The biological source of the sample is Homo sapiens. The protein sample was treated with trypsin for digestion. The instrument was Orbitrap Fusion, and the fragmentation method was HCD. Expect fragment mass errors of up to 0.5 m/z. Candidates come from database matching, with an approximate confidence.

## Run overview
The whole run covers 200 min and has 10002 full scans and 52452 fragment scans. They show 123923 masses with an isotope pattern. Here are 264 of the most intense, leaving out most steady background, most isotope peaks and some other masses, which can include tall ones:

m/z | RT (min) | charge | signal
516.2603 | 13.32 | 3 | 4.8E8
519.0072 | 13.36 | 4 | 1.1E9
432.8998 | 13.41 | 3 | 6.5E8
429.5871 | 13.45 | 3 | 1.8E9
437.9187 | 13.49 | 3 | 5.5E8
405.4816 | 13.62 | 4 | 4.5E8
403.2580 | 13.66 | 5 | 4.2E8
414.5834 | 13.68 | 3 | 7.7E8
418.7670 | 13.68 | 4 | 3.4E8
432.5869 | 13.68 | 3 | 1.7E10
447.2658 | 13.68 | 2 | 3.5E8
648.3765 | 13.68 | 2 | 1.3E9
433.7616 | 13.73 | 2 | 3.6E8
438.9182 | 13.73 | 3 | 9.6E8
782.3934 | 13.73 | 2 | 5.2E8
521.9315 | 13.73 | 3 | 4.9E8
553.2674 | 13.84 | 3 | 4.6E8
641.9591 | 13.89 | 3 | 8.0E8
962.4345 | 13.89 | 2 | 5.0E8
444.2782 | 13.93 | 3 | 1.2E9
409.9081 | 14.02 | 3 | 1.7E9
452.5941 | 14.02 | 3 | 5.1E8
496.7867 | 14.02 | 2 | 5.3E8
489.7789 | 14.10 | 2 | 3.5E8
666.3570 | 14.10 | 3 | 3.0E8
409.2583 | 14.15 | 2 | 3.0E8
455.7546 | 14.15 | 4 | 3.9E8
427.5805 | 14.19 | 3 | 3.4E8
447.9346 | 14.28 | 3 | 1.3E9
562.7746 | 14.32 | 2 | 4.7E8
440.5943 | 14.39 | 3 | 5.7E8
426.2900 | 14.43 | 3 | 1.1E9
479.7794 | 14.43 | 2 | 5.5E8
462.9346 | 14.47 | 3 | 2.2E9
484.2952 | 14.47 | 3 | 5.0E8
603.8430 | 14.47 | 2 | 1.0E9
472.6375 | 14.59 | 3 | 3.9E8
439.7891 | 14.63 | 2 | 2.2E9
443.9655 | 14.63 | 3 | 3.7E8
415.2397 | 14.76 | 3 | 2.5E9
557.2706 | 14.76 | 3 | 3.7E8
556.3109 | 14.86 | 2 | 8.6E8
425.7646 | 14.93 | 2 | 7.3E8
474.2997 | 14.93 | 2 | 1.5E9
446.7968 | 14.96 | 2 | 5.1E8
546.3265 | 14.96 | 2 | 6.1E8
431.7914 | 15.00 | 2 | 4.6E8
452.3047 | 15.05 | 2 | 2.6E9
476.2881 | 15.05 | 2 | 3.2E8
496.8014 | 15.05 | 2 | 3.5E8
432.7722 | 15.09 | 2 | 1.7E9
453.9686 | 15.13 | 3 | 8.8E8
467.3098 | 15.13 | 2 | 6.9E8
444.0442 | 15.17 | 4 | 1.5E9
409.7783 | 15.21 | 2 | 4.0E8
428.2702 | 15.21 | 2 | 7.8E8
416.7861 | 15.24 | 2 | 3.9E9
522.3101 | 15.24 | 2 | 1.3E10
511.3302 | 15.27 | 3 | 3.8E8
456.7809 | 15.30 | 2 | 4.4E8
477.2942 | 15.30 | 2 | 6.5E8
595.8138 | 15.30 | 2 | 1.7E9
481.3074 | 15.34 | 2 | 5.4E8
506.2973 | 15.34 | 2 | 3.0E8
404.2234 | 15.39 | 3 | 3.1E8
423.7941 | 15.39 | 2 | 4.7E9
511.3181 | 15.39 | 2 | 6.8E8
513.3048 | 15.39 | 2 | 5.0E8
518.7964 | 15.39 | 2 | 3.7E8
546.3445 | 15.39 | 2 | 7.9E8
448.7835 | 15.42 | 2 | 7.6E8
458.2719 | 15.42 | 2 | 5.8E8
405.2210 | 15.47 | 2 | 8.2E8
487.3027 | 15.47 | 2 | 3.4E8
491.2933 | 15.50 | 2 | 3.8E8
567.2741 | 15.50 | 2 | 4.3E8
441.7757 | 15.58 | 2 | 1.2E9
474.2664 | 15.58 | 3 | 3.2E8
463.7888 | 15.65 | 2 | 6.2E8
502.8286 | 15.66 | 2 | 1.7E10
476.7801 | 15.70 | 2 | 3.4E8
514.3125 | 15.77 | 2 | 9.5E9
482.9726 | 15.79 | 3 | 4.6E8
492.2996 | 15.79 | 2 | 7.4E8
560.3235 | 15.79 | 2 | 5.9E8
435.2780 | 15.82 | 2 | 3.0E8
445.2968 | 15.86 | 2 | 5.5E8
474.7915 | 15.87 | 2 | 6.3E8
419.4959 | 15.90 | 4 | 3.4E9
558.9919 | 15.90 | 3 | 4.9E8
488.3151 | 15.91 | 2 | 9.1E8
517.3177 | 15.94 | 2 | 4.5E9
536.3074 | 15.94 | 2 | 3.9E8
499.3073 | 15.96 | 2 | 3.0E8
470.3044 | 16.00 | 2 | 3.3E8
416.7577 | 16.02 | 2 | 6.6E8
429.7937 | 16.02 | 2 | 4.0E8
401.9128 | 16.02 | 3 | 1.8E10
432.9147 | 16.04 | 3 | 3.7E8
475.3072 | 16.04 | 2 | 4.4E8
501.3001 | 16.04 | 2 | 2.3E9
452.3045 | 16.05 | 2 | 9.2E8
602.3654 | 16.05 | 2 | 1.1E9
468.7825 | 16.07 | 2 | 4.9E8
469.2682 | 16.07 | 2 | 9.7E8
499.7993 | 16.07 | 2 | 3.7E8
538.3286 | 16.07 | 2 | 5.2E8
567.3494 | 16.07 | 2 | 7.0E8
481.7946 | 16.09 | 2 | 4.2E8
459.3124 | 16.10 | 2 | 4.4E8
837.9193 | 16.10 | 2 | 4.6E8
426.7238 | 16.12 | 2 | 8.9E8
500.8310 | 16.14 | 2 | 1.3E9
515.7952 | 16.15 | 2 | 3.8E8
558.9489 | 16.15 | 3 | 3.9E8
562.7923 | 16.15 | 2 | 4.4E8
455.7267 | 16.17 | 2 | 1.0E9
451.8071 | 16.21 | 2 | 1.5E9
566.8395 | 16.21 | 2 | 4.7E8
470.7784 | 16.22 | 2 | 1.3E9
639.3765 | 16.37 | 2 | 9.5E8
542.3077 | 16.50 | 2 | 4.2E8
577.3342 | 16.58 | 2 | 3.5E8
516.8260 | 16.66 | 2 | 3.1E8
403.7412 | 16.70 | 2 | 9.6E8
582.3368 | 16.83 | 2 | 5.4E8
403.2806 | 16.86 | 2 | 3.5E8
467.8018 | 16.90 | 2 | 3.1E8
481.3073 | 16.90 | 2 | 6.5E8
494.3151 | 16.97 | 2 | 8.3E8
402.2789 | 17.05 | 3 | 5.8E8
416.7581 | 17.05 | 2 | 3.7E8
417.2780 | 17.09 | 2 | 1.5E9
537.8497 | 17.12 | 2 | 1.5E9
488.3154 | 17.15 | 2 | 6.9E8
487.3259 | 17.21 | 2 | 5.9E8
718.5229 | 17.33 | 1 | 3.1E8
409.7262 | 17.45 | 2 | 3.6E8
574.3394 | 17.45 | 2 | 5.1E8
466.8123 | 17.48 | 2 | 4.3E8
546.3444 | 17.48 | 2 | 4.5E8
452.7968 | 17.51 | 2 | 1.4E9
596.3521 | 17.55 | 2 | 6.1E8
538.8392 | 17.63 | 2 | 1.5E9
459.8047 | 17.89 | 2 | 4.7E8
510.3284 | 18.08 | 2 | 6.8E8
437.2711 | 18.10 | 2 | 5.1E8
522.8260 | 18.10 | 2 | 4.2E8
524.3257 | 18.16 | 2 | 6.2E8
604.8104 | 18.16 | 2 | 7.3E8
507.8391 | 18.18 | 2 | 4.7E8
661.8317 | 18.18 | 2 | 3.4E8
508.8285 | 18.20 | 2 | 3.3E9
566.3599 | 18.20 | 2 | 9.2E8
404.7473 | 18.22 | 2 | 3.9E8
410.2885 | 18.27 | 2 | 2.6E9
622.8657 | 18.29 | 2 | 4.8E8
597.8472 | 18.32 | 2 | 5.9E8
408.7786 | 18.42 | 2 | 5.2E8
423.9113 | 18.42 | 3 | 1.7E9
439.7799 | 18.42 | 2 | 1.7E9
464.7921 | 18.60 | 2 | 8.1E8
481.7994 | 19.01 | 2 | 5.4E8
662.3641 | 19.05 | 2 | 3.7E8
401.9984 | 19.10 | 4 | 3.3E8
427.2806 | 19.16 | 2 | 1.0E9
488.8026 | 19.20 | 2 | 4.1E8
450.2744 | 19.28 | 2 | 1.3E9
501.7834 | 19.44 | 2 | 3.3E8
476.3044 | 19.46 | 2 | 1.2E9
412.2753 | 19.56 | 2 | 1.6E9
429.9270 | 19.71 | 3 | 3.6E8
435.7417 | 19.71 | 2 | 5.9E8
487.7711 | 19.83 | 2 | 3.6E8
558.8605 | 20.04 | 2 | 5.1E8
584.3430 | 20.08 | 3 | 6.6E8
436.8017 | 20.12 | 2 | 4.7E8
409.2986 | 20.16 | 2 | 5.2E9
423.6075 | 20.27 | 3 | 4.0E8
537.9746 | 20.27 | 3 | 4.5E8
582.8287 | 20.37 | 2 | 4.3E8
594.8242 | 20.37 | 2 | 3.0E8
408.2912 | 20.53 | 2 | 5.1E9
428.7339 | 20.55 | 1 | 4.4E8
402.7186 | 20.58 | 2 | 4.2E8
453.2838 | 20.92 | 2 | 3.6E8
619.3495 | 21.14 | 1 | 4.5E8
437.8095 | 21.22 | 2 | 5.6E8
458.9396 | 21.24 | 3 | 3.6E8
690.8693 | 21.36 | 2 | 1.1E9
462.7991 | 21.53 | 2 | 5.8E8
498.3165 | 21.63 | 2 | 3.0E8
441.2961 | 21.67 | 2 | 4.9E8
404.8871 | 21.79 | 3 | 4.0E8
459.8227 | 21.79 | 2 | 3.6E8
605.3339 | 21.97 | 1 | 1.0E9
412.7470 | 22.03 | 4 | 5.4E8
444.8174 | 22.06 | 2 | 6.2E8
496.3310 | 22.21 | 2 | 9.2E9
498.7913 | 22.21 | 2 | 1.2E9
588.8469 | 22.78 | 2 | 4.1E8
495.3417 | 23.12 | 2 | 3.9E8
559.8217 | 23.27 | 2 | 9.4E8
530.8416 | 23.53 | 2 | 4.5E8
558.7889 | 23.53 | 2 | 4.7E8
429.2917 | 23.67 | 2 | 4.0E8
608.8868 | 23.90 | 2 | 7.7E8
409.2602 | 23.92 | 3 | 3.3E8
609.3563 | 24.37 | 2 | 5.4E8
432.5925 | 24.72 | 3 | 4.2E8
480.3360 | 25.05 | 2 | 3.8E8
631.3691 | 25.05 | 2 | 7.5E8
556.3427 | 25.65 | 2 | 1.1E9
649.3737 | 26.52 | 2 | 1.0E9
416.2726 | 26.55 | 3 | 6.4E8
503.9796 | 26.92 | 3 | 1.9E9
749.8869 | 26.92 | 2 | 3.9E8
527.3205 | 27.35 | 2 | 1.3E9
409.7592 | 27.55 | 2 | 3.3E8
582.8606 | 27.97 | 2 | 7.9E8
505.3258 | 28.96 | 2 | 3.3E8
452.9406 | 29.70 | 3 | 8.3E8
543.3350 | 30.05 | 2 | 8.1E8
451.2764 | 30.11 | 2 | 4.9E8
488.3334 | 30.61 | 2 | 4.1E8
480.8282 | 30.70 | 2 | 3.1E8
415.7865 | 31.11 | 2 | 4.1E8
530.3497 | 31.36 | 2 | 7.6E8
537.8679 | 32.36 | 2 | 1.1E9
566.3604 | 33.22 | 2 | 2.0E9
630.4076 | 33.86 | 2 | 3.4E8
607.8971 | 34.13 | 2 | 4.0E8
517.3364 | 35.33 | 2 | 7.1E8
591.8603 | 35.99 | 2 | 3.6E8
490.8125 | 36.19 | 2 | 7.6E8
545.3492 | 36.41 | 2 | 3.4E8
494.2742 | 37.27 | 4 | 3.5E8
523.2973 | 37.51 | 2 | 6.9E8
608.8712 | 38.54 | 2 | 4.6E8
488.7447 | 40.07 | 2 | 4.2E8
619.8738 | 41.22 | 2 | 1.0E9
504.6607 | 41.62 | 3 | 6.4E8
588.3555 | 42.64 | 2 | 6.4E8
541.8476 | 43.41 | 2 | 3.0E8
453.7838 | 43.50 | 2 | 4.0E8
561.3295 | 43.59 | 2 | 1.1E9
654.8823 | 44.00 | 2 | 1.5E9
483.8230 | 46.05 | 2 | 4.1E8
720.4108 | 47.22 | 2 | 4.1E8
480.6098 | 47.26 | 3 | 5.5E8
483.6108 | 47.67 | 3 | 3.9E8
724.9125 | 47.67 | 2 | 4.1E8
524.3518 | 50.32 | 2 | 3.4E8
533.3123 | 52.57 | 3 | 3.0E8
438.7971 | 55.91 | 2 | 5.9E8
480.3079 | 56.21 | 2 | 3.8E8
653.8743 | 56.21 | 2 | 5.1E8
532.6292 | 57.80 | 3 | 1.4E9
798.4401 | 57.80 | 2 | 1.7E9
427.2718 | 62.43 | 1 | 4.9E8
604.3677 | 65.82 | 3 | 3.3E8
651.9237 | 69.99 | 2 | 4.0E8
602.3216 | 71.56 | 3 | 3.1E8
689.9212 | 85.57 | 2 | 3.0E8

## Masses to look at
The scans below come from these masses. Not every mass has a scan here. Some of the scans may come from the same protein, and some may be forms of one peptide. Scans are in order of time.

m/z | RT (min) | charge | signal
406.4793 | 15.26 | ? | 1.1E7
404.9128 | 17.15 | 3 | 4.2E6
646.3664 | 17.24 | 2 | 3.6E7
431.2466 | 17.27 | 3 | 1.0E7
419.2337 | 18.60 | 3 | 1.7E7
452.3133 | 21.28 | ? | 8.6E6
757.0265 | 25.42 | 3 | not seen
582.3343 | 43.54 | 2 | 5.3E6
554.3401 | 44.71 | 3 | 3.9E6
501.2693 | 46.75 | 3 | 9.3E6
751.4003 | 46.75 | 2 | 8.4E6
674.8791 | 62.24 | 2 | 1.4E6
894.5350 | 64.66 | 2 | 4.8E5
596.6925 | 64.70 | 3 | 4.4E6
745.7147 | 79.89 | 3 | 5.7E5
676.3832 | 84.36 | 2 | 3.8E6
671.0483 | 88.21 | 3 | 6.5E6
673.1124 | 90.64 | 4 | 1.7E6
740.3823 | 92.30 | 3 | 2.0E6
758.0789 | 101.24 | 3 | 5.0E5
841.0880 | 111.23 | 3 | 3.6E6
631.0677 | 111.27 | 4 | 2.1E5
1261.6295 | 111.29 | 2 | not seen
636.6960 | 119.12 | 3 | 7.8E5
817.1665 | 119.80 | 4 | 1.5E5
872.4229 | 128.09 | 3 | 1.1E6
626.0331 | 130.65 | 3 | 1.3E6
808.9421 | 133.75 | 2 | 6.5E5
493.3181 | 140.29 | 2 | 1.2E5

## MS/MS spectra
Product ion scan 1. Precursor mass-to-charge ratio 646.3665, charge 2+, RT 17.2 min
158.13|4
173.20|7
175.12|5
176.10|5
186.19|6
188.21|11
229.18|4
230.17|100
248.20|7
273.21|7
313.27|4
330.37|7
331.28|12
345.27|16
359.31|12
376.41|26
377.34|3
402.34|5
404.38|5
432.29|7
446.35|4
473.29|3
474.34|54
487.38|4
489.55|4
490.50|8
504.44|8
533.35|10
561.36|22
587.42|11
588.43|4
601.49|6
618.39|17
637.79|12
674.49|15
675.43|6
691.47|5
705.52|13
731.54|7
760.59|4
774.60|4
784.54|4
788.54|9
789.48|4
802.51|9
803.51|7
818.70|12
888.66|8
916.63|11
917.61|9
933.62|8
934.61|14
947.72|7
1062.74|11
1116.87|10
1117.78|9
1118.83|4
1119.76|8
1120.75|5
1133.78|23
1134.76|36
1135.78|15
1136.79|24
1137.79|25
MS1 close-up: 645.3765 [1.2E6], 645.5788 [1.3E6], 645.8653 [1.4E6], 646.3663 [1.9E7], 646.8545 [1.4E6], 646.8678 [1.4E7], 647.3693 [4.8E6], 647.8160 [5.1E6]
Assigned peaks:
m/z 331.28: a1
m/z 359.31: b1
m/z 376.41: y1
m/z 377.34: y1 iso1
m/z 446.35: a2
m/z 474.34: b2
m/z 490.50: y2
m/z 587.42: b3
m/z 588.43: b3 iso1
m/z 601.49: y3-NH3
m/z 618.39: y3
m/z 637.79: p-H2O^2
m/z 674.49: b4
m/z 675.43: b4 iso1
m/z 705.52: y4
m/z 774.60: a5
m/z 784.54: b5-H2O
m/z 802.51: b5
m/z 818.70: y5
m/z 916.63: b6 or y6-NH3
m/z 933.62: y6
Peptide call: (tmt)-EDISQNK(tmt)
ID confidence: 0.85
Other contenders: something else, 0.15

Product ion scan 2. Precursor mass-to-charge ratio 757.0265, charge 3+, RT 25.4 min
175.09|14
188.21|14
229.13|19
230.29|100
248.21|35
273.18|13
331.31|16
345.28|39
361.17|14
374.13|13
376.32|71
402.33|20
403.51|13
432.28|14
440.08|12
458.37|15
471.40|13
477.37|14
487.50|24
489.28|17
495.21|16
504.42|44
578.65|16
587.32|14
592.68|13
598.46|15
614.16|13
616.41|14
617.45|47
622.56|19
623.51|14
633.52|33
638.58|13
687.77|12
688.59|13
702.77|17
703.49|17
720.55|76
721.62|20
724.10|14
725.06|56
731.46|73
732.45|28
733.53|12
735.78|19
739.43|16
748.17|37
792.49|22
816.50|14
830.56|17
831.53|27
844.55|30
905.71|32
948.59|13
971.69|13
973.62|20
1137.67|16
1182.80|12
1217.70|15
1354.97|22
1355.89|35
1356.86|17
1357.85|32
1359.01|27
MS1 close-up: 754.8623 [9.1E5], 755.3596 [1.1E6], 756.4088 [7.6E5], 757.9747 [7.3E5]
Assigned peaks:
m/z 345.28: b1
m/z 376.32: y1
m/z 432.28: b2
m/z 471.40: b3-H2O
m/z 487.50: b7^2 or y2-NH3
m/z 489.28: b3
m/z 504.42: y2
m/z 617.45: b4
m/z 633.52: y3
m/z 703.49: y4-NH3 or a5
m/z 720.55: y4
m/z 721.62: y4 iso1
m/z 731.46: b5
m/z 732.45: b5 iso1
m/z 830.56: y5-H2O
m/z 831.53: y5-NH3
m/z 844.55: b6
m/z 905.71: y6
m/z 973.62: b7
m/z 1217.70: b9
Peptide call: (tmt)-N(deam)SGQNLEEDM(ox)GQSEQK(tmt)
ID confidence: 0.99

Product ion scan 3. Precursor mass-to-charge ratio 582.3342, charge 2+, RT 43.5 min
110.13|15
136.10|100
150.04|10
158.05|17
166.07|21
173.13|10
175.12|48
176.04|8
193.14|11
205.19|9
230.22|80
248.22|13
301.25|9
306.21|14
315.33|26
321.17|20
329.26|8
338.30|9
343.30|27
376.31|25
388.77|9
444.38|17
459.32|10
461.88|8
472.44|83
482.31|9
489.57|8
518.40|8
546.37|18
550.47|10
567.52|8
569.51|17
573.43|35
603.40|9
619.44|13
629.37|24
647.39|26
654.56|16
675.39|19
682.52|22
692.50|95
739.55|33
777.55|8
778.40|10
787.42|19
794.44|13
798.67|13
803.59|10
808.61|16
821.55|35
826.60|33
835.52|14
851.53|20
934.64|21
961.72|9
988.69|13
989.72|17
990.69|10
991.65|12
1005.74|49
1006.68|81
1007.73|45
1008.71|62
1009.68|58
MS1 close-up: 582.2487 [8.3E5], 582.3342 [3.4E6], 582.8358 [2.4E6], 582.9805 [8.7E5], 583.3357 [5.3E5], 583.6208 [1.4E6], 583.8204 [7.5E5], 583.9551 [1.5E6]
Assigned peaks:
m/z 136.10: immonium Y
m/z 175.12: y1
m/z 315.33: a1
m/z 338.30: y2
m/z 343.30: b1
m/z 444.38: a2
m/z 472.44: b2
m/z 482.31: y4
m/z 569.51: b3
m/z 573.43: p-H2O^2
m/z 654.56: a4
m/z 682.52: b4
m/z 692.50: y6
m/z 739.55: b5
m/z 808.61: b6-H2O
m/z 821.55: y7
m/z 826.60: b6
m/z 989.72: b7
m/z 990.69: b7 iso1
Peptide call: (tmt)-LEPLGSYR
ID confidence: 0.99

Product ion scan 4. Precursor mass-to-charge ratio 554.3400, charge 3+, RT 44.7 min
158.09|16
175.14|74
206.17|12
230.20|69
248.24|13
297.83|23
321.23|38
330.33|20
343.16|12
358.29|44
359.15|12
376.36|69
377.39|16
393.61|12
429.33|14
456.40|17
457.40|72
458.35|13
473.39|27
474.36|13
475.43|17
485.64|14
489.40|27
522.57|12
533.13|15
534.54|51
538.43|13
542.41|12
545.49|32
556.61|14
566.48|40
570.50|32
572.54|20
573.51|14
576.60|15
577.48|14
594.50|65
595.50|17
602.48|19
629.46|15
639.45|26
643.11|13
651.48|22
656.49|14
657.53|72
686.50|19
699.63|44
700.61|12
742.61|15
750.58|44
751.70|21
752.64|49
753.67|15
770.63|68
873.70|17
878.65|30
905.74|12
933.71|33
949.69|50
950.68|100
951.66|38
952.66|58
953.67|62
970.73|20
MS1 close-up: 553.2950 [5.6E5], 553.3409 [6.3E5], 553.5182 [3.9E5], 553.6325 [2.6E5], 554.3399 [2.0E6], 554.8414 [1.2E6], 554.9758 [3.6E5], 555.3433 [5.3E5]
Assigned peaks:
m/z 297.83: b4^2
m/z 358.29: y1-H2O
m/z 359.15: y1-H2O iso1
m/z 376.36: y1
m/z 377.39: y1 iso1
m/z 457.40: b3
m/z 458.35: b3 iso1
m/z 489.40: y2
m/z 534.54: y8^2
m/z 594.50: b4
m/z 595.50: b4 iso1
m/z 602.48: y3
m/z 699.63: y4
m/z 700.61: y4 iso1
m/z 873.70: y6
m/z 970.73: y7
Peptide call: (tmt)-GLGHPPSSPLLK(tmt)
ID confidence: 0.90

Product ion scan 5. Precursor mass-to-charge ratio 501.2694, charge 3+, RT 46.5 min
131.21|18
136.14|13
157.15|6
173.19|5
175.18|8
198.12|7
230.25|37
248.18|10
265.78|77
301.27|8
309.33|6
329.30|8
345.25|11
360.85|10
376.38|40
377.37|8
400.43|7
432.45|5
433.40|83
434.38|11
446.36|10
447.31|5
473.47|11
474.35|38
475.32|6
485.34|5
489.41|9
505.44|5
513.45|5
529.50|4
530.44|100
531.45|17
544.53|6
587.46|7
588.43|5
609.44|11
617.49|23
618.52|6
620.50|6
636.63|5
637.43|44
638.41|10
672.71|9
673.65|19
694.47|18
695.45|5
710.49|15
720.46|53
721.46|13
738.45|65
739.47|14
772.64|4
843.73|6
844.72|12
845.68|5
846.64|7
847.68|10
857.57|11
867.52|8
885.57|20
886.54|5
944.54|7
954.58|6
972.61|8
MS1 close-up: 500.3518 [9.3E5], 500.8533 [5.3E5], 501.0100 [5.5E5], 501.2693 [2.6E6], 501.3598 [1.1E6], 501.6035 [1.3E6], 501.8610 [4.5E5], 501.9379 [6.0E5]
Assigned peaks:
m/z 136.14: immonium Y
m/z 265.78: y3^2
m/z 309.33: y4^2
m/z 345.25: b1
m/z 360.85: b4-H2O^2
m/z 376.38: y1
m/z 377.37: y1 iso1
m/z 433.40: y2
m/z 434.38: y2 iso1
m/z 446.36: a2
m/z 474.35: b2
m/z 475.32: b2 iso1
m/z 513.45: y3-NH3
m/z 530.44: y3
m/z 531.45: y3 iso1
m/z 609.44: a3
m/z 617.49: y4
m/z 618.52: y4 iso1
m/z 637.43: b3
m/z 638.41: b3 iso1
m/z 720.46: b4-H2O
m/z 721.46: b4-H2O iso1
m/z 738.45: b4
m/z 739.47: b4 iso1
m/z 867.52: b5-H2O
m/z 885.57: b5
m/z 886.54: b5 iso1
m/z 954.58: b6-H2O
m/z 972.61: b6
Peptide call: (tmt)-DEYTFSPGK(tmt)
ID confidence: 0.99

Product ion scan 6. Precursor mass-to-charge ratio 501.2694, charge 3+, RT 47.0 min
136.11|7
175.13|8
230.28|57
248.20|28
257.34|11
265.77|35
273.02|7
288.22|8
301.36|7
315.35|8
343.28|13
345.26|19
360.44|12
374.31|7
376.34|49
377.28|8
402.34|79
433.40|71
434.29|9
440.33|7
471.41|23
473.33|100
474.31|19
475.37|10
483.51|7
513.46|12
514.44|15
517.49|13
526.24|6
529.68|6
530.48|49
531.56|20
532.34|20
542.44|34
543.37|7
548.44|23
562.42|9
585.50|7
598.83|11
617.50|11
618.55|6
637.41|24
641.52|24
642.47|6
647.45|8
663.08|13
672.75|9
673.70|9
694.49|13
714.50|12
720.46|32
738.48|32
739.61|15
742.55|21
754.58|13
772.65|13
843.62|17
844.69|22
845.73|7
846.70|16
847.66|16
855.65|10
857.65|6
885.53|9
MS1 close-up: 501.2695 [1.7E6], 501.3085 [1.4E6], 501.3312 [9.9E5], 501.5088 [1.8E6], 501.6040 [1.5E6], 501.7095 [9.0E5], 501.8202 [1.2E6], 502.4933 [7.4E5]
The same precursor as scan 5. The peaks in common include that scan's b3, b4, b5, y1, y2, y3, y3^2 and y4.
Assigned peaks:
m/z 136.11: immonium Y
m/z 265.77: y3^2
m/z 345.26: b1
m/z 376.34: y1
m/z 377.28: y1 iso1
m/z 433.40: y2
m/z 434.29: y2 iso1
m/z 513.46: y3-NH3
m/z 526.24: b7-H2O^2
m/z 530.48: y3
m/z 531.56: y3 iso1
m/z 617.50: y4
m/z 637.41: b3
m/z 720.46: b4-H2O
m/z 738.48: b4
m/z 739.61: b4 iso1
m/z 885.53: b5
Peptide call: (tmt)-DEYTFSPGK(tmt)
ID confidence: 0.99

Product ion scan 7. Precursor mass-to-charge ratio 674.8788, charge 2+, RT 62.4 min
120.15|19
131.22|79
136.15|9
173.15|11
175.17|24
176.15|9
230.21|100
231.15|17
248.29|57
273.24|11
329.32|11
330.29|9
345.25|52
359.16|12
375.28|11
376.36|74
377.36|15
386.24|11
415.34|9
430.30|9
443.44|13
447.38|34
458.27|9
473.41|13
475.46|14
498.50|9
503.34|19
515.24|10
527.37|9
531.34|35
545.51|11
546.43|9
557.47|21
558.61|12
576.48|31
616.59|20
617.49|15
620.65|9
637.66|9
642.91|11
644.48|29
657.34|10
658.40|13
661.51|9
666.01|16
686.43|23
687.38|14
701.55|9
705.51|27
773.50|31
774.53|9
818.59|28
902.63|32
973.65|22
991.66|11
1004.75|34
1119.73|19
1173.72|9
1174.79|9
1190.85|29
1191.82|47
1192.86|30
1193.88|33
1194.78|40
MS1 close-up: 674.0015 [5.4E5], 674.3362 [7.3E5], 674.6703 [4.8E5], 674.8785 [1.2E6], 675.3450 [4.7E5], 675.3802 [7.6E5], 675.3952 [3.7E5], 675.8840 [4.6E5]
Assigned peaks:
m/z 345.25: b1
m/z 376.36: y1
m/z 377.36: y1 iso1
m/z 447.38: y2
m/z 503.34: a2
m/z 531.34: b2
m/z 576.48: y3
m/z 616.59: a3
m/z 644.48: b3
m/z 666.01: p-H2O^2
m/z 705.51: y4
m/z 773.50: b4
m/z 774.53: b4 iso1
m/z 818.59: y5
m/z 902.63: b5
m/z 973.65: b6
m/z 1004.75: y6
Peptide call: (tmt)-DWLEEAK(tmt)
ID confidence: 0.99

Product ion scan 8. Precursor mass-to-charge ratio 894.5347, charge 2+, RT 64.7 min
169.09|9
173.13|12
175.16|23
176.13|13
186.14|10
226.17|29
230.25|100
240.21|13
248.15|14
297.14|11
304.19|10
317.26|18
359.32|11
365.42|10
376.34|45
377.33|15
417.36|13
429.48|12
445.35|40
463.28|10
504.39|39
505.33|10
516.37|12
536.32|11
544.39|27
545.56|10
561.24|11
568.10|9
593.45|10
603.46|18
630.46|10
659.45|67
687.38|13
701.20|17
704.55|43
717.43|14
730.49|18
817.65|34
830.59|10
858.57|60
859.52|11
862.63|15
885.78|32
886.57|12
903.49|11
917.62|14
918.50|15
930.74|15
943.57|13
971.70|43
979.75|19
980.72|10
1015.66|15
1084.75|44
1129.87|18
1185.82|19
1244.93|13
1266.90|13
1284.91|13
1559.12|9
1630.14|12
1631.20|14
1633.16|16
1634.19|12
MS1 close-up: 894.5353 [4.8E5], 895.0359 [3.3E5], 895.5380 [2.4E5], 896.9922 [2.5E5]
Assigned peaks:
m/z 317.26: b1
m/z 359.32: y1-NH3
m/z 376.34: y1
m/z 377.33: y1 iso1
m/z 417.36: a2
m/z 445.35: b2
m/z 504.39: y2
m/z 505.33: y2 iso1
m/z 516.37: a3
m/z 544.39: b3
m/z 545.56: b3 iso1
m/z 603.46: y3
m/z 659.45: b4
m/z 704.55: y4
m/z 730.49: b5
m/z 817.65: y5
m/z 830.59: a6
m/z 858.57: b6
m/z 859.52: b6 iso1
m/z 885.78: p-H2O^2
m/z 930.74: y6
m/z 971.70: b7
m/z 1084.75: b8
m/z 1129.87: y8
m/z 1185.82: b9
m/z 1244.93: y9
m/z 1266.90: b10-H2O
m/z 1284.91: b10
Peptide call: (tmt)-SQVDAQLLTVQK(tmt)
ID confidence: 0.99

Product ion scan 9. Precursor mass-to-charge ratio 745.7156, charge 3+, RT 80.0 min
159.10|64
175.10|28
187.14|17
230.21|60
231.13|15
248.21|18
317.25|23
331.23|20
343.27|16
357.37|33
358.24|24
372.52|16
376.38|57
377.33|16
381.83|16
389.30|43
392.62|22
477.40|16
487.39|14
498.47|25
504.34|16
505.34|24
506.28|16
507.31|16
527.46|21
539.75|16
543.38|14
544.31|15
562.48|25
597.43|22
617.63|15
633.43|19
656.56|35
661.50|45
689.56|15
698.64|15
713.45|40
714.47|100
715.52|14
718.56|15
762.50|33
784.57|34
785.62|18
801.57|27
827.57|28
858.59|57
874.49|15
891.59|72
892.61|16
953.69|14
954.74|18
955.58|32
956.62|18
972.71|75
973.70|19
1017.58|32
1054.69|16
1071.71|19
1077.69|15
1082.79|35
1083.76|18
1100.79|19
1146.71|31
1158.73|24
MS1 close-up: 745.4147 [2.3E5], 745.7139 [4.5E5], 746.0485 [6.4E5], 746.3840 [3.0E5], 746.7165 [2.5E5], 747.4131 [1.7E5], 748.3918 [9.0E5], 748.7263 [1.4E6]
Assigned peaks:
m/z 159.10: immonium W
m/z 175.10: y1
m/z 389.30: y3
m/z 477.40: a2
m/z 504.34: y4
m/z 505.34: b2
m/z 544.31: b3-H2O
m/z 562.48: b3
m/z 633.43: a4
m/z 661.50: b4
m/z 689.56: b10^2
m/z 714.47: y6
m/z 715.52: y6 iso1
m/z 762.50: b5
m/z 784.57: y7-NH3
m/z 785.62: y7-NH3 iso1
m/z 801.57: y7
m/z 858.59: y8
m/z 874.49: b6-NH3
m/z 891.59: b6
m/z 892.61: b6 iso1
m/z 972.71: y9
m/z 973.70: y9 iso1
m/z 1054.69: y10-NH3
m/z 1071.71: y10
m/z 1077.69: b7
m/z 1158.73: y11
Peptide call: (tmt)-QM(ox)GVTEWSVNGSPIDTLR
ID confidence: 0.99

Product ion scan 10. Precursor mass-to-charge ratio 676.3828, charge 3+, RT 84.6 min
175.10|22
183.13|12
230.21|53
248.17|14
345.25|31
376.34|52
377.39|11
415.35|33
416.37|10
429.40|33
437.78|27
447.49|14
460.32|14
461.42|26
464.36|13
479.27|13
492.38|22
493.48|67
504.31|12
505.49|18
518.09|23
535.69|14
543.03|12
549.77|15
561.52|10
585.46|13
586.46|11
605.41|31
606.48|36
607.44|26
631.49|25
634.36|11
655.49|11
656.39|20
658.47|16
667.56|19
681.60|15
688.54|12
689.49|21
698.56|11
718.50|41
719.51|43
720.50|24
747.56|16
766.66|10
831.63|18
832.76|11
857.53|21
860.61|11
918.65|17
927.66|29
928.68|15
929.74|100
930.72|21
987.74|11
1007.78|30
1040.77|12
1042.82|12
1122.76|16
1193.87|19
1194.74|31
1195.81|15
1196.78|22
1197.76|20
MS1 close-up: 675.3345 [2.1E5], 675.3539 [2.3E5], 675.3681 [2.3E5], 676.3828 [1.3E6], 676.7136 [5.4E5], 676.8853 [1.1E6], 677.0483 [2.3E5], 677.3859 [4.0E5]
Assigned peaks:
m/z 345.25: b1
m/z 376.34: y1
m/z 377.39: y1 iso1
m/z 429.40: b5^2
m/z 460.32: b2
m/z 493.48: b6^2
m/z 505.49: y2
m/z 549.77: b7^2
m/z 606.48: y3
m/z 719.51: y4
m/z 857.53: b5
m/z 929.74: y6
m/z 930.72: y6 iso1
m/z 1042.82: y7
Peptide call: (tmt)-DDM(ox)IHQLPLLTEK(tmt)
ID confidence: 0.99

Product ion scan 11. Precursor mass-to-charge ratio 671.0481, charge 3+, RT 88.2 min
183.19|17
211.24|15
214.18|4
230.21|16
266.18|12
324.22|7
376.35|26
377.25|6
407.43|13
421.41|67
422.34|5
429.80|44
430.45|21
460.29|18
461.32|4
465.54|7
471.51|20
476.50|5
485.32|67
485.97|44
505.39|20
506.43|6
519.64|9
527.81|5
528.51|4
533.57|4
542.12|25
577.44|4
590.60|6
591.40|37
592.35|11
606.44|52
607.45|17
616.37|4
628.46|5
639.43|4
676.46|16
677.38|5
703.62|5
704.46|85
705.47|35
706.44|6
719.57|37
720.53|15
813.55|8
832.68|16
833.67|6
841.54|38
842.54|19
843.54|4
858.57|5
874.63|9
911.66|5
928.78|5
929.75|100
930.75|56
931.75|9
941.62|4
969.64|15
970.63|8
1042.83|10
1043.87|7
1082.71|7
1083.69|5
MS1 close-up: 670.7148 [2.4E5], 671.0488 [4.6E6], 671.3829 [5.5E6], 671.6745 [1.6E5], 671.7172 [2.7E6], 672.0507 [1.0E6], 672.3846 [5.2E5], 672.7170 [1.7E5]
Against scan 10, this peptide measures about 16.00 Da lighter. Shared peaks include that scan's b2, y1, y2, y3, y4, y6 and y7. Shifted by that mass, divided by the ion's charge: scan 10's b5 to 841.54, b5^2 to 421.41, b6^2 to 485.32, b7^2 to 542.12.
Assigned peaks:
m/z 376.35: y1
m/z 377.25: y1 iso1
m/z 421.41: b5^2
m/z 460.29: b2
m/z 461.32: b2 iso1
m/z 465.54: y6^2
m/z 485.32: b6^2
m/z 505.39: y2
m/z 506.43: y2 iso1
m/z 542.12: b7^2
m/z 590.60: b8^2
m/z 591.40: b3
m/z 592.35: b3 iso1
m/z 606.44: y3
m/z 607.45: y3 iso1
m/z 676.46: a4
m/z 703.62: b10^2
m/z 704.46: b4
m/z 705.47: b4 iso1
m/z 719.57: y4
m/z 720.53: y4 iso1
m/z 813.55: a5
m/z 832.68: y5
m/z 833.67: y5 iso1
m/z 841.54: b5
m/z 842.54: b5 iso1
m/z 911.66: y6-H2O
m/z 929.75: y6
m/z 930.75: y6 iso1
m/z 969.64: b6
m/z 970.63: b6 iso1
m/z 1042.83: y7
m/z 1043.87: y7 iso1
m/z 1082.71: b7
m/z 1083.69: b7 iso1
Peptide call: (tmt)-DDMIHQLPLLTEK(tmt)
ID confidence: 0.99

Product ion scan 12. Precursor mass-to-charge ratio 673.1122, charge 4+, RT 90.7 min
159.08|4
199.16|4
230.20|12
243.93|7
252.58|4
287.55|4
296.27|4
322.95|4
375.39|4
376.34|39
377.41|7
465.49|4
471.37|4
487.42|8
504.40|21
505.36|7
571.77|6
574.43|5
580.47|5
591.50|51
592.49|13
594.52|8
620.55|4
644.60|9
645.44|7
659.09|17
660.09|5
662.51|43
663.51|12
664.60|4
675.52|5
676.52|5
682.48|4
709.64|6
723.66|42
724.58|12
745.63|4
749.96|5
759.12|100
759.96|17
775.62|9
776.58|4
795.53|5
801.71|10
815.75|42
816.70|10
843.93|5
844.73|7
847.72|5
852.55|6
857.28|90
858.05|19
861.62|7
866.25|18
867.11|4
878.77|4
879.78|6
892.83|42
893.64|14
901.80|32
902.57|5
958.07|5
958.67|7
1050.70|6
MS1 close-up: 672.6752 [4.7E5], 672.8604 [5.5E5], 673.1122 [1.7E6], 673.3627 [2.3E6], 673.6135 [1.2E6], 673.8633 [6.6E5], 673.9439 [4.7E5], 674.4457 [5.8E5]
Assigned peaks:
m/z 296.27: y3^2
m/z 376.34: y1
m/z 377.41: y1 iso1
m/z 487.42: y2-NH3
m/z 504.40: y2
m/z 505.36: y2 iso1
m/z 574.43: y3-NH3
m/z 591.50: y3
m/z 592.49: y3 iso1
m/z 594.52: b8^2
m/z 659.09: b9^2
m/z 662.51: y4
m/z 663.51: y4 iso1
m/z 682.48: b3
m/z 723.66: b10^2 or y18^3
m/z 759.12: b11^2
m/z 775.62: y5
m/z 776.58: y5 iso1
m/z 795.53: b4
m/z 815.75: b12^2
m/z 852.55: b5
m/z 857.28: b13-H2O^2
m/z 866.25: b13^2
m/z 901.80: b14^2
m/z 958.07: b15^2
m/z 1050.70: b7
Peptide call: (tmt)-EYC(cam)LGPTHEEAITALIASQK(tmt)
ID confidence: 0.99

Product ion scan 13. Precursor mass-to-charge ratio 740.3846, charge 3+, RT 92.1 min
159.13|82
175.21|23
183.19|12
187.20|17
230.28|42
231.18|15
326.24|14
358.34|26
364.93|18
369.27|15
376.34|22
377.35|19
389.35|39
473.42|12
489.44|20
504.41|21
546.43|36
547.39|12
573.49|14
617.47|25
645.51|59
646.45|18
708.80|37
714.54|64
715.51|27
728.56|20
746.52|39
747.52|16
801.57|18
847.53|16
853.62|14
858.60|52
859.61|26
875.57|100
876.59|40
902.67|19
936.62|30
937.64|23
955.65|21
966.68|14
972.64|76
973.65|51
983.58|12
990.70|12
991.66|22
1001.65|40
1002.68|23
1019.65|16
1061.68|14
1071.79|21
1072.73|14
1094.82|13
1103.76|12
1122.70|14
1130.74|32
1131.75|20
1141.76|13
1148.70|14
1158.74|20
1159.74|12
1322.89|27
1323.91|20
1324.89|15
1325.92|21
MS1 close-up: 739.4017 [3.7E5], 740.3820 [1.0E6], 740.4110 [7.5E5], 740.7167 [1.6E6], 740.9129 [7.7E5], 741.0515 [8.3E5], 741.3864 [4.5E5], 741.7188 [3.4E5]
Compared with scan 9, this peptide measures about 15.99 Da lighter. Shared peaks include scan 9's y3, y4, y6, y7, y8, y9, y10 and y11. Moved by the same mass: that scan's b2 to 489.44, b3 to 546.43, b4 to 645.51, b5 to 746.52, b6 to 875.57.
Assigned peaks:
m/z 159.13: immonium W
m/z 175.21: y1
m/z 358.34: b1
m/z 389.35: y3
m/z 489.44: b2
m/z 504.41: y4
m/z 546.43: b3
m/z 547.39: b3 iso1
m/z 617.47: y5
m/z 645.51: b4
m/z 646.45: b4 iso1
m/z 714.54: y6
m/z 715.51: y6 iso1
m/z 728.56: b5-H2O or y13-H2O^2
m/z 746.52: b5
m/z 747.52: b5 iso1
m/z 801.57: y7
m/z 847.53: a6
m/z 858.60: y8
m/z 859.61: y8 iso1
m/z 875.57: b6
m/z 876.59: b6 iso1
m/z 966.68: b16^2
m/z 972.64: y9
m/z 973.65: y9 iso1
m/z 1061.68: b7
m/z 1071.79: y10
m/z 1072.73: y10 iso1
m/z 1130.74: b8-H2O
m/z 1131.75: b8-H2O iso1
m/z 1148.70: b8
m/z 1158.74: y11
m/z 1159.74: y11 iso1
Peptide call: (tmt)-QMGVTEWSVNGSPIDTLR
ID confidence: 0.99

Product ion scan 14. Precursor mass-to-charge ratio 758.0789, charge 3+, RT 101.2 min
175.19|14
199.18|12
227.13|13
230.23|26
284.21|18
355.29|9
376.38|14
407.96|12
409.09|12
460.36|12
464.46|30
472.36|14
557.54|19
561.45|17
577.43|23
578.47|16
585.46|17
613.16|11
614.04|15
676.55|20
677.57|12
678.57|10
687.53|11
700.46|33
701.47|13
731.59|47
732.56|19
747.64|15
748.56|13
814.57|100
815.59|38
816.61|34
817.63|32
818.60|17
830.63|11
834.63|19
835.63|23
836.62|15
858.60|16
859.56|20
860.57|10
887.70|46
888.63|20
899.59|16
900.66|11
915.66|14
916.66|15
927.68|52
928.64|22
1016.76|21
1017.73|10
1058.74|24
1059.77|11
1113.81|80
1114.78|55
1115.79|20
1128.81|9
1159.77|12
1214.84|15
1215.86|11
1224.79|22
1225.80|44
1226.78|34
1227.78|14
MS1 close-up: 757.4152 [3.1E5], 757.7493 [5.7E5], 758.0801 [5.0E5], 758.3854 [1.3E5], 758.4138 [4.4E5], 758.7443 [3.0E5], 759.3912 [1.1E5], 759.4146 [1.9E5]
Assigned peaks:
m/z 175.19: y1
m/z 460.36: y4
m/z 472.36: b2
m/z 557.54: a3 or y11^2
m/z 561.45: y5
m/z 585.46: b3
m/z 700.46: b4
m/z 701.47: b4 iso1
m/z 731.59: y7
m/z 732.56: y7 iso1
m/z 814.57: b5
m/z 815.59: b5 iso1
m/z 830.63: y8
m/z 835.63: y16-H2O^2
m/z 887.70: y9
m/z 888.63: y9 iso1
m/z 927.68: b6
m/z 928.64: b6 iso1
m/z 1016.76: y10
m/z 1017.73: y10 iso1
m/z 1058.74: b7
m/z 1059.77: b7 iso1
m/z 1113.81: y11
m/z 1114.78: y11 iso1
m/z 1159.77: b8
m/z 1214.84: y12
m/z 1215.86: y12 iso1
Peptide call: (tmt)-QNIDNLMTPEGVGLTTALR
ID confidence: 0.99

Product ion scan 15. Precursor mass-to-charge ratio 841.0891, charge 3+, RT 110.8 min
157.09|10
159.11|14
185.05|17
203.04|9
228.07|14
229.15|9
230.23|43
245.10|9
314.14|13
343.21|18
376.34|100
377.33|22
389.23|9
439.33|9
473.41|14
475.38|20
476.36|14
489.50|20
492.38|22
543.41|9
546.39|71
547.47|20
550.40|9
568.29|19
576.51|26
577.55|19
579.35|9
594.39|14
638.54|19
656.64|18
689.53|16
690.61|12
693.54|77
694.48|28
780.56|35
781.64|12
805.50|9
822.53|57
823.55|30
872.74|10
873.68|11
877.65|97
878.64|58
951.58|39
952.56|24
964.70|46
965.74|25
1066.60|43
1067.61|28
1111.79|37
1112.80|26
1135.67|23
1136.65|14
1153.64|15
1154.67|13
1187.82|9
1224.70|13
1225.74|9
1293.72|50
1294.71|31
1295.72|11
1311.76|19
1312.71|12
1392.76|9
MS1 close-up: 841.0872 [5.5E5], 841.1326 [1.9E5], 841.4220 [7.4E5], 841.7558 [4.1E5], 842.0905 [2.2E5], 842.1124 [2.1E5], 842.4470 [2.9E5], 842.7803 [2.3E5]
Assigned peaks:
m/z 376.34: y1
m/z 489.50: y2
m/z 492.38: b2
m/z 546.39: y3
m/z 547.47: y3 iso1
m/z 579.35: b3
m/z 656.64: b10^2
m/z 693.54: y4
m/z 694.48: y4 iso1
m/z 780.56: y5
m/z 781.64: y5 iso1
m/z 805.50: b5-NH3
m/z 822.53: b5
m/z 823.55: b5 iso1
m/z 877.65: y6
m/z 878.64: y6 iso1
m/z 951.58: b6
m/z 952.56: b6 iso1
m/z 964.70: y7
m/z 965.74: y7 iso1
m/z 1066.60: b7
m/z 1067.61: b7 iso1
m/z 1111.79: y8
m/z 1112.80: y8 iso1
m/z 1135.67: b8-H2O
m/z 1136.65: b8-H2O iso1
m/z 1153.64: b8
m/z 1154.67: b8 iso1
m/z 1224.70: b9
m/z 1225.74: b9 iso1
m/z 1311.76: b10
m/z 1312.71: b10 iso1
m/z 1392.76: b11-H2O
Peptide call: (tmt)-FDSNEEDSASVFSPSFGLK(tmt)
ID confidence: 0.99

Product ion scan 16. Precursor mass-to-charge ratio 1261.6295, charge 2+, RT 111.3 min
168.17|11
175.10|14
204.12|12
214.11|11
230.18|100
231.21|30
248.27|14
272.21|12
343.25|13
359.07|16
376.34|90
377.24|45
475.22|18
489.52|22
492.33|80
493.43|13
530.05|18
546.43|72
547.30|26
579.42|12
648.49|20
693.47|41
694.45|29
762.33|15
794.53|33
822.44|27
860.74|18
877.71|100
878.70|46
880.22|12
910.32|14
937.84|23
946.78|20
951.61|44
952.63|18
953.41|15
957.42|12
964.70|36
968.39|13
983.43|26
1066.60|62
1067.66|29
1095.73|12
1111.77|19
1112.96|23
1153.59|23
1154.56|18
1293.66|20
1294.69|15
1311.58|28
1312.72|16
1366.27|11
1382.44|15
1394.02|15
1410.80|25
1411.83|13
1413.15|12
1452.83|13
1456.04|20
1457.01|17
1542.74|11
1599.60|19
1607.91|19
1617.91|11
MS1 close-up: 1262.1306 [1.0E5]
Assigned peaks:
m/z 376.34: y1
m/z 489.52: y2
m/z 492.33: b2
m/z 493.43: b2 iso1
m/z 546.43: y3
m/z 547.30: y3 iso1
m/z 579.42: b3
m/z 693.47: b4 or y4
m/z 794.53: a5
m/z 822.44: b5
m/z 877.71: y6
m/z 878.70: y6 iso1
m/z 951.61: b6
m/z 952.63: b6 iso1
m/z 964.70: y7
m/z 1066.60: b7
m/z 1067.66: b7 iso1
m/z 1111.77: y8
m/z 1153.59: b8
m/z 1154.56: b8 iso1
m/z 1293.66: b10-H2O
m/z 1294.69: b10-H2O iso1
m/z 1311.58: b10
m/z 1312.72: b10 iso1
m/z 1410.80: b11
m/z 1411.83: b11 iso1
m/z 1456.04: y12
m/z 1457.01: y12 iso1
Peptide call: (tmt)-FDSNEEDSASVFSPSFGLK(tmt) via the M+1 peak
ID confidence: 0.99

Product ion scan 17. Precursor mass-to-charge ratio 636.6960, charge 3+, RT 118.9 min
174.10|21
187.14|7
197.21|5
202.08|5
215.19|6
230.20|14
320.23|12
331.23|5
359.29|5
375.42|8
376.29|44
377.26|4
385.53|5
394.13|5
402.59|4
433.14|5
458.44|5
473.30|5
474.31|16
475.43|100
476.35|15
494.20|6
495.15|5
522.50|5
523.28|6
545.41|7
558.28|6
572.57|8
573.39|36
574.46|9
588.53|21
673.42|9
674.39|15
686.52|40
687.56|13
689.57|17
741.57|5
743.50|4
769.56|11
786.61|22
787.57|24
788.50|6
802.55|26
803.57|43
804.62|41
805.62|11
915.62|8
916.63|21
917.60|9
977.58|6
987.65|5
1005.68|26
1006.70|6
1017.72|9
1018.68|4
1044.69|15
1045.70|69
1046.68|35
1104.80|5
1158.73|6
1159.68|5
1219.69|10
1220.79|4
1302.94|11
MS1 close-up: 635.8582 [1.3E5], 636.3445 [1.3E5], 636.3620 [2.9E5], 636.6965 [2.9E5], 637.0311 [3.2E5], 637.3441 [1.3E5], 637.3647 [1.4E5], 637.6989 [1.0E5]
Assigned peaks:
m/z 359.29: y1-NH3
m/z 376.29: y1
m/z 377.26: y1 iso1
m/z 458.44: y2-NH3
m/z 474.31: b2
m/z 475.43: y2
m/z 476.35: y2 iso1
m/z 545.41: a3
m/z 573.39: b3
m/z 574.46: b3 iso1
m/z 588.53: y3
m/z 686.52: b4
m/z 687.56: b4 iso1
m/z 689.57: y4
m/z 769.56: b5-H2O
m/z 786.61: y5-H2O
m/z 787.57: b5
m/z 788.50: b5 iso1
m/z 804.62: y5
m/z 805.62: y5 iso1
m/z 987.65: b6-H2O
m/z 1005.68: b6
m/z 1006.70: b6 iso1
m/z 1219.69: b8
m/z 1220.79: b8 iso1
Peptide call: (tmt)-DEVITW(diox)VDTIVK(tmt)
ID confidence: 0.90

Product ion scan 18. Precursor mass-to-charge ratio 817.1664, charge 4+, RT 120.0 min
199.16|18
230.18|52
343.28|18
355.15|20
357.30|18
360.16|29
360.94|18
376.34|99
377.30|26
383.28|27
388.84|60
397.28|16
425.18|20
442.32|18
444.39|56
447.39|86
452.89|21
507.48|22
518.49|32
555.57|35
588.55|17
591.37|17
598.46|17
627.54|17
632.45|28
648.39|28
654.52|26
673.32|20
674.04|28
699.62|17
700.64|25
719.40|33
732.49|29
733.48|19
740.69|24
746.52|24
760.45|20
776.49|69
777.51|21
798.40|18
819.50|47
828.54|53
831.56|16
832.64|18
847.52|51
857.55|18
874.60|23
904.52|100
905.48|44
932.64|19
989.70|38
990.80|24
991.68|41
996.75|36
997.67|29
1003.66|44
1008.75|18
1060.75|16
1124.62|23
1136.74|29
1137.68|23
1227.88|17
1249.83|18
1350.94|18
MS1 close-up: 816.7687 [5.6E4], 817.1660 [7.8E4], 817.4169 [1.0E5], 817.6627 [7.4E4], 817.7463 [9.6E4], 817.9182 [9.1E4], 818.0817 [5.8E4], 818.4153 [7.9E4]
Assigned peaks:
m/z 376.34: y1
m/z 377.30: y1 iso1
m/z 388.84: b7^2
m/z 447.39: y2
m/z 518.49: y3
m/z 591.37: b4
m/z 632.45: y4
m/z 648.39: b5
m/z 673.32: b15^2
m/z 719.40: b6
m/z 746.52: y5
m/z 776.49: b7
m/z 777.51: b7 iso1
m/z 819.50: a8
m/z 847.52: b8
m/z 857.55: y6-NH3
m/z 874.60: y6
m/z 904.52: b9
m/z 905.48: b9 iso1
m/z 989.70: y7 or y16^2
m/z 1003.66: b10
m/z 1060.75: b11
m/z 1136.74: y8
m/z 1137.68: y8 iso1
m/z 1249.83: y9
m/z 1350.94: y10
Peptide call: (tmt)-SGGC(cam)GAGAGVGGGNGALTWVTLFDQNNAAK(tmt)
ID confidence: 0.99

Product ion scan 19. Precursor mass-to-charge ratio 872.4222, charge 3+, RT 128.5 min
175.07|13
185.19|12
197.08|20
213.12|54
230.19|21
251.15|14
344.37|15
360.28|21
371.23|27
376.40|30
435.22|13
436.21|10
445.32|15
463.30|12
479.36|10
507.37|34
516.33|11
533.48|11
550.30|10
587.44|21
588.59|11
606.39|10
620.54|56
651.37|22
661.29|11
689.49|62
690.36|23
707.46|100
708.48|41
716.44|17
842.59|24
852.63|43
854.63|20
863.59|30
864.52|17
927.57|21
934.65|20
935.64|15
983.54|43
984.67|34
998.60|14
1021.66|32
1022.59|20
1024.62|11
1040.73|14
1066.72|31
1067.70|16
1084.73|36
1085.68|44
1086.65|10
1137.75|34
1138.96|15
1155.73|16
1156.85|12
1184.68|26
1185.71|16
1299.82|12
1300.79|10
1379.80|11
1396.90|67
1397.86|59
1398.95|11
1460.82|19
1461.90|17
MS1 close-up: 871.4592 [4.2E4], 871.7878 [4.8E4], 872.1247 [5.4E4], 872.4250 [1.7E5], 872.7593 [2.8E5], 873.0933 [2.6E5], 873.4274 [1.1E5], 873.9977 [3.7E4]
Assigned peaks:
m/z 175.07: y1
m/z 344.37: b1
m/z 435.22: y3
m/z 479.36: a2
m/z 507.37: b2
m/z 550.30: y4
m/z 620.54: b3
m/z 651.37: y5
m/z 689.49: b4-H2O
m/z 690.36: b4-H2O iso1
m/z 707.46: b4
m/z 708.48: b4 iso1
m/z 842.59: a5
m/z 927.57: y7
m/z 998.60: y8 or y17^2
m/z 1024.62: b16-H2O^2
m/z 1066.72: b7-H2O
m/z 1067.70: b7-H2O iso1
m/z 1084.73: b7
m/z 1085.68: y9
m/z 1086.65: y9 iso1
m/z 1137.75: b8-H2O
m/z 1155.73: b8
m/z 1156.85: b8 iso1
m/z 1460.82: y12
m/z 1461.90: y12 iso1
Peptide call: (tmt)-NYLSYLTAPDYSAFETDIM(ox)R
ID confidence: 0.99

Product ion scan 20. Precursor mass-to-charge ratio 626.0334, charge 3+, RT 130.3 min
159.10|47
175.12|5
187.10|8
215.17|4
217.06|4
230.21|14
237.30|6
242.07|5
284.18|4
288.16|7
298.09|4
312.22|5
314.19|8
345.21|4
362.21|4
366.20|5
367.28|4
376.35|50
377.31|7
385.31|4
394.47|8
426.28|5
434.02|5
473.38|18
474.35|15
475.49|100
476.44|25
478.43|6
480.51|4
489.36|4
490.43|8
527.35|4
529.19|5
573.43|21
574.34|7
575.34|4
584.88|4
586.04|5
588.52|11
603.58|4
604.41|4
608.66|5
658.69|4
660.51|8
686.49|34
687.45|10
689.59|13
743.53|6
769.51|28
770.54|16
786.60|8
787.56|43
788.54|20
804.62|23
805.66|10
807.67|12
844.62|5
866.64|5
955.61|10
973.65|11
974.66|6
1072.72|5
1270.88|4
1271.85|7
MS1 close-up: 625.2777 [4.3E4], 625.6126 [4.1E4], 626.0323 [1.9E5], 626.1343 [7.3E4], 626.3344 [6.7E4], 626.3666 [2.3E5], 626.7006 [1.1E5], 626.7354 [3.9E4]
Compared with scan 17, this peptide measures about 31.99 Da lighter. The peaks in common include that scan's b3, b4, b5, y1, y2, y3, y4 and y5. Shifted by that mass: scan 17's b6 to 973.65.
Assigned peaks:
m/z 159.10: immonium W
m/z 345.21: b1
m/z 376.35: y1
m/z 377.31: y1 iso1
m/z 394.47: b5^2
m/z 475.49: y2
m/z 476.44: y2 iso1
m/z 478.43: b6-H2O^2
m/z 573.43: b3
m/z 574.34: b3 iso1
m/z 588.52: y3
m/z 686.49: b4
m/z 687.45: b4 iso1
m/z 689.59: y4
m/z 769.51: b5-H2O
m/z 770.54: b5-H2O iso1
m/z 786.60: y5-H2O
m/z 787.56: b5
m/z 788.54: b5 iso1
m/z 804.62: y5
m/z 805.66: y5 iso1
m/z 955.61: b6-H2O
m/z 973.65: b6
m/z 974.66: b6 iso1
m/z 1072.72: b7
Peptide call: (tmt)-DEVITWVDTIVK(tmt)
ID confidence: 0.99

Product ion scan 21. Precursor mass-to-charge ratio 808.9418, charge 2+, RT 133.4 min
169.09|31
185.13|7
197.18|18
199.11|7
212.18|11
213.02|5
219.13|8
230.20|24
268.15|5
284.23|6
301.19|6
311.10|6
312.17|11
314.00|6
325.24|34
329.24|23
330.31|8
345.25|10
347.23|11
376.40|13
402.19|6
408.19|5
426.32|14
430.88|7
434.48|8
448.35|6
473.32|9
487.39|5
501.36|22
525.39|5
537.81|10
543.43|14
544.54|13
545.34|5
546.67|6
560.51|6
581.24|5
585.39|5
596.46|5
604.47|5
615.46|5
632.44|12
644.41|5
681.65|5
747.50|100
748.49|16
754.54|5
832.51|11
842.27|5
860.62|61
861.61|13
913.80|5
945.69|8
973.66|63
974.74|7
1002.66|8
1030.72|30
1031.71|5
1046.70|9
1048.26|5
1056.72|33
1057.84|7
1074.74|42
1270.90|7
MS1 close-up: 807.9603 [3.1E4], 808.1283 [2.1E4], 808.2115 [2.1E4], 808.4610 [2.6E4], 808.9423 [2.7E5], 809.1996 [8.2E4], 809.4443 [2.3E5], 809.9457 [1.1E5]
Assigned peaks:
m/z 219.13: y2
m/z 329.24: y3-H2O
m/z 345.25: b1
m/z 347.23: y3
m/z 402.19: b2
m/z 473.32: a3
m/z 501.36: b3
m/z 525.39: y5-H2O
m/z 543.43: y5
m/z 604.47: a4
m/z 632.44: b4
m/z 644.41: y6
m/z 747.50: b5
m/z 748.49: b5 iso1
m/z 832.51: a6
m/z 860.62: b6
m/z 861.61: b6 iso1
m/z 945.69: a7
m/z 973.66: b7
m/z 974.74: b7 iso1
m/z 1046.70: a8
m/z 1056.72: b8-H2O
m/z 1057.84: b8-H2O iso1
m/z 1074.74: b8
m/z 1270.90: b10
Peptide call: (tmt)-DGVMDLLTPVQTV
ID confidence: 0.99

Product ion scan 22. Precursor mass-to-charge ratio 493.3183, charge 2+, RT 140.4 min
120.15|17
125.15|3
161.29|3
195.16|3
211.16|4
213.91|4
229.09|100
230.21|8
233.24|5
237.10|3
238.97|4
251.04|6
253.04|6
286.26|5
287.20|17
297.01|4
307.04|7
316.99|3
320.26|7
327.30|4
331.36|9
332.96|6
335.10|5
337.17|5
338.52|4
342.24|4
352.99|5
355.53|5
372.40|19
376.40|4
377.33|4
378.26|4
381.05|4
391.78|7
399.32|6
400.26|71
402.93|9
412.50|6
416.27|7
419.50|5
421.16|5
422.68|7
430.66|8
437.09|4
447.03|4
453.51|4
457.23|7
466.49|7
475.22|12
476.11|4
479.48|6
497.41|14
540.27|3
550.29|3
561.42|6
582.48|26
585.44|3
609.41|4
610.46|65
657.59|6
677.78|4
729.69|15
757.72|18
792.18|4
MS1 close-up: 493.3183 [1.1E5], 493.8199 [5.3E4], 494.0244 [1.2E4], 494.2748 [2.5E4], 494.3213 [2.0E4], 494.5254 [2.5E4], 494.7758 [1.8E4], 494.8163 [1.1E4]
Assigned peaks:
m/z 120.15: immonium F
m/z 211.16: y2-H2O
m/z 229.09: y2
m/z 287.20: b1
m/z 372.40: a2
m/z 400.26: b2
m/z 497.41: b3
m/z 582.48: a4
m/z 610.46: b4
Peptide call: (tmt)-GLPLFPL
ID confidence: 0.90

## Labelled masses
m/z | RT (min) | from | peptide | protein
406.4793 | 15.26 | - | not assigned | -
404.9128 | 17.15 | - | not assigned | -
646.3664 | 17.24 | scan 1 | (tmt)-EDISQNK(tmt) | OSBPL8
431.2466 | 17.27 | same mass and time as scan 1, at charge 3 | (tmt)-EDISQNK(tmt) | OSBPL8
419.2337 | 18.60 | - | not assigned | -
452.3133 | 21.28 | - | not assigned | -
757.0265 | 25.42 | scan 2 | (tmt)-N(deam)SGQNLEEDM(ox)GQSEQK(tmt) | GRPEL1
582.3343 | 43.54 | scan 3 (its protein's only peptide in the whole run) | (tmt)-LEPLGSYR | PTPRJ (rests on one peptide)
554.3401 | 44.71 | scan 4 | (tmt)-GLGHPPSSPLLK(tmt) | WIZ
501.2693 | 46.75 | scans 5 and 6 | (tmt)-DEYTFSPGK(tmt) | TOP2B
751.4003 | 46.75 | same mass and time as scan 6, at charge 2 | (tmt)-DEYTFSPGK(tmt) | TOP2B
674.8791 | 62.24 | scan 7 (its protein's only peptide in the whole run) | (tmt)-DWLEEAK(tmt) | RAB39A (rests on one peptide)
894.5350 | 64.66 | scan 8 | (tmt)-SQVDAQLLTVQK(tmt) | RNF40
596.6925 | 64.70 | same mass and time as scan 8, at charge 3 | (tmt)-SQVDAQLLTVQK(tmt) | RNF40
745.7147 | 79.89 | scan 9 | (tmt)-QM(ox)GVTEWSVNGSPIDTLR | WIZ
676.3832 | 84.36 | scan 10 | (tmt)-DDM(ox)IHQLPLLTEK(tmt) | NUP205
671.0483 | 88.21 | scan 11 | (tmt)-DDMIHQLPLLTEK(tmt) | NUP205
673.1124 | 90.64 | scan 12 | (tmt)-EYC(cam)LGPTHEEAITALIASQK(tmt) | PARS2
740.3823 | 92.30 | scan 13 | (tmt)-QMGVTEWSVNGSPIDTLR | WIZ
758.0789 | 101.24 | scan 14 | (tmt)-QNIDNLMTPEGVGLTTALR | VIRMA
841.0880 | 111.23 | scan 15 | (tmt)-FDSNEEDSASVFSPSFGLK(tmt) | TOP2B
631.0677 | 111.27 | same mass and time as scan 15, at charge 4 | (tmt)-FDSNEEDSASVFSPSFGLK(tmt) | TOP2B
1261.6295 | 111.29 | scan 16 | (tmt)-FDSNEEDSASVFSPSFGLK(tmt) via the M+1 peak | TOP2B
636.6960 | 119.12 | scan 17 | (tmt)-DEVITW(diox)VDTIVK(tmt) | ITGB5
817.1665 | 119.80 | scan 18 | (tmt)-SGGC(cam)GAGAGVGGGNGALTWVTLFDQNNAAK(tmt) | TOP2B
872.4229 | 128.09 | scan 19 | (tmt)-NYLSYLTAPDYSAFETDIM(ox)R | BCAS2
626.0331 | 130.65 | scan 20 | (tmt)-DEVITWVDTIVK(tmt) | ITGB5
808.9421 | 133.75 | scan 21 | (tmt)-DGVMDLLTPVQTV | PARS2
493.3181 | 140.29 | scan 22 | (tmt)-GLPLFPL | IDE

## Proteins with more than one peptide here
- Scans 4, 9 and 13: 2 peptides of Protein Wiz (WIZ, O95785). These scans cover residues 976-987 and 1252-1269 of its 1651 residues.
- Scans 5, 6, 15, 16 and 18: 3 peptides of DNA topoisomerase 2-beta (TOP2B, Q02880). These scans cover residues 4-33, 1419-1427 and 1464-1482 of its 1626 residues.
- Scans 12 and 21: 2 peptides of Probable proline--tRNA ligase, mitochondrial (PARS2, Q7L3T8). These scans cover residues 151-170 and 463-475 of its 475 residues.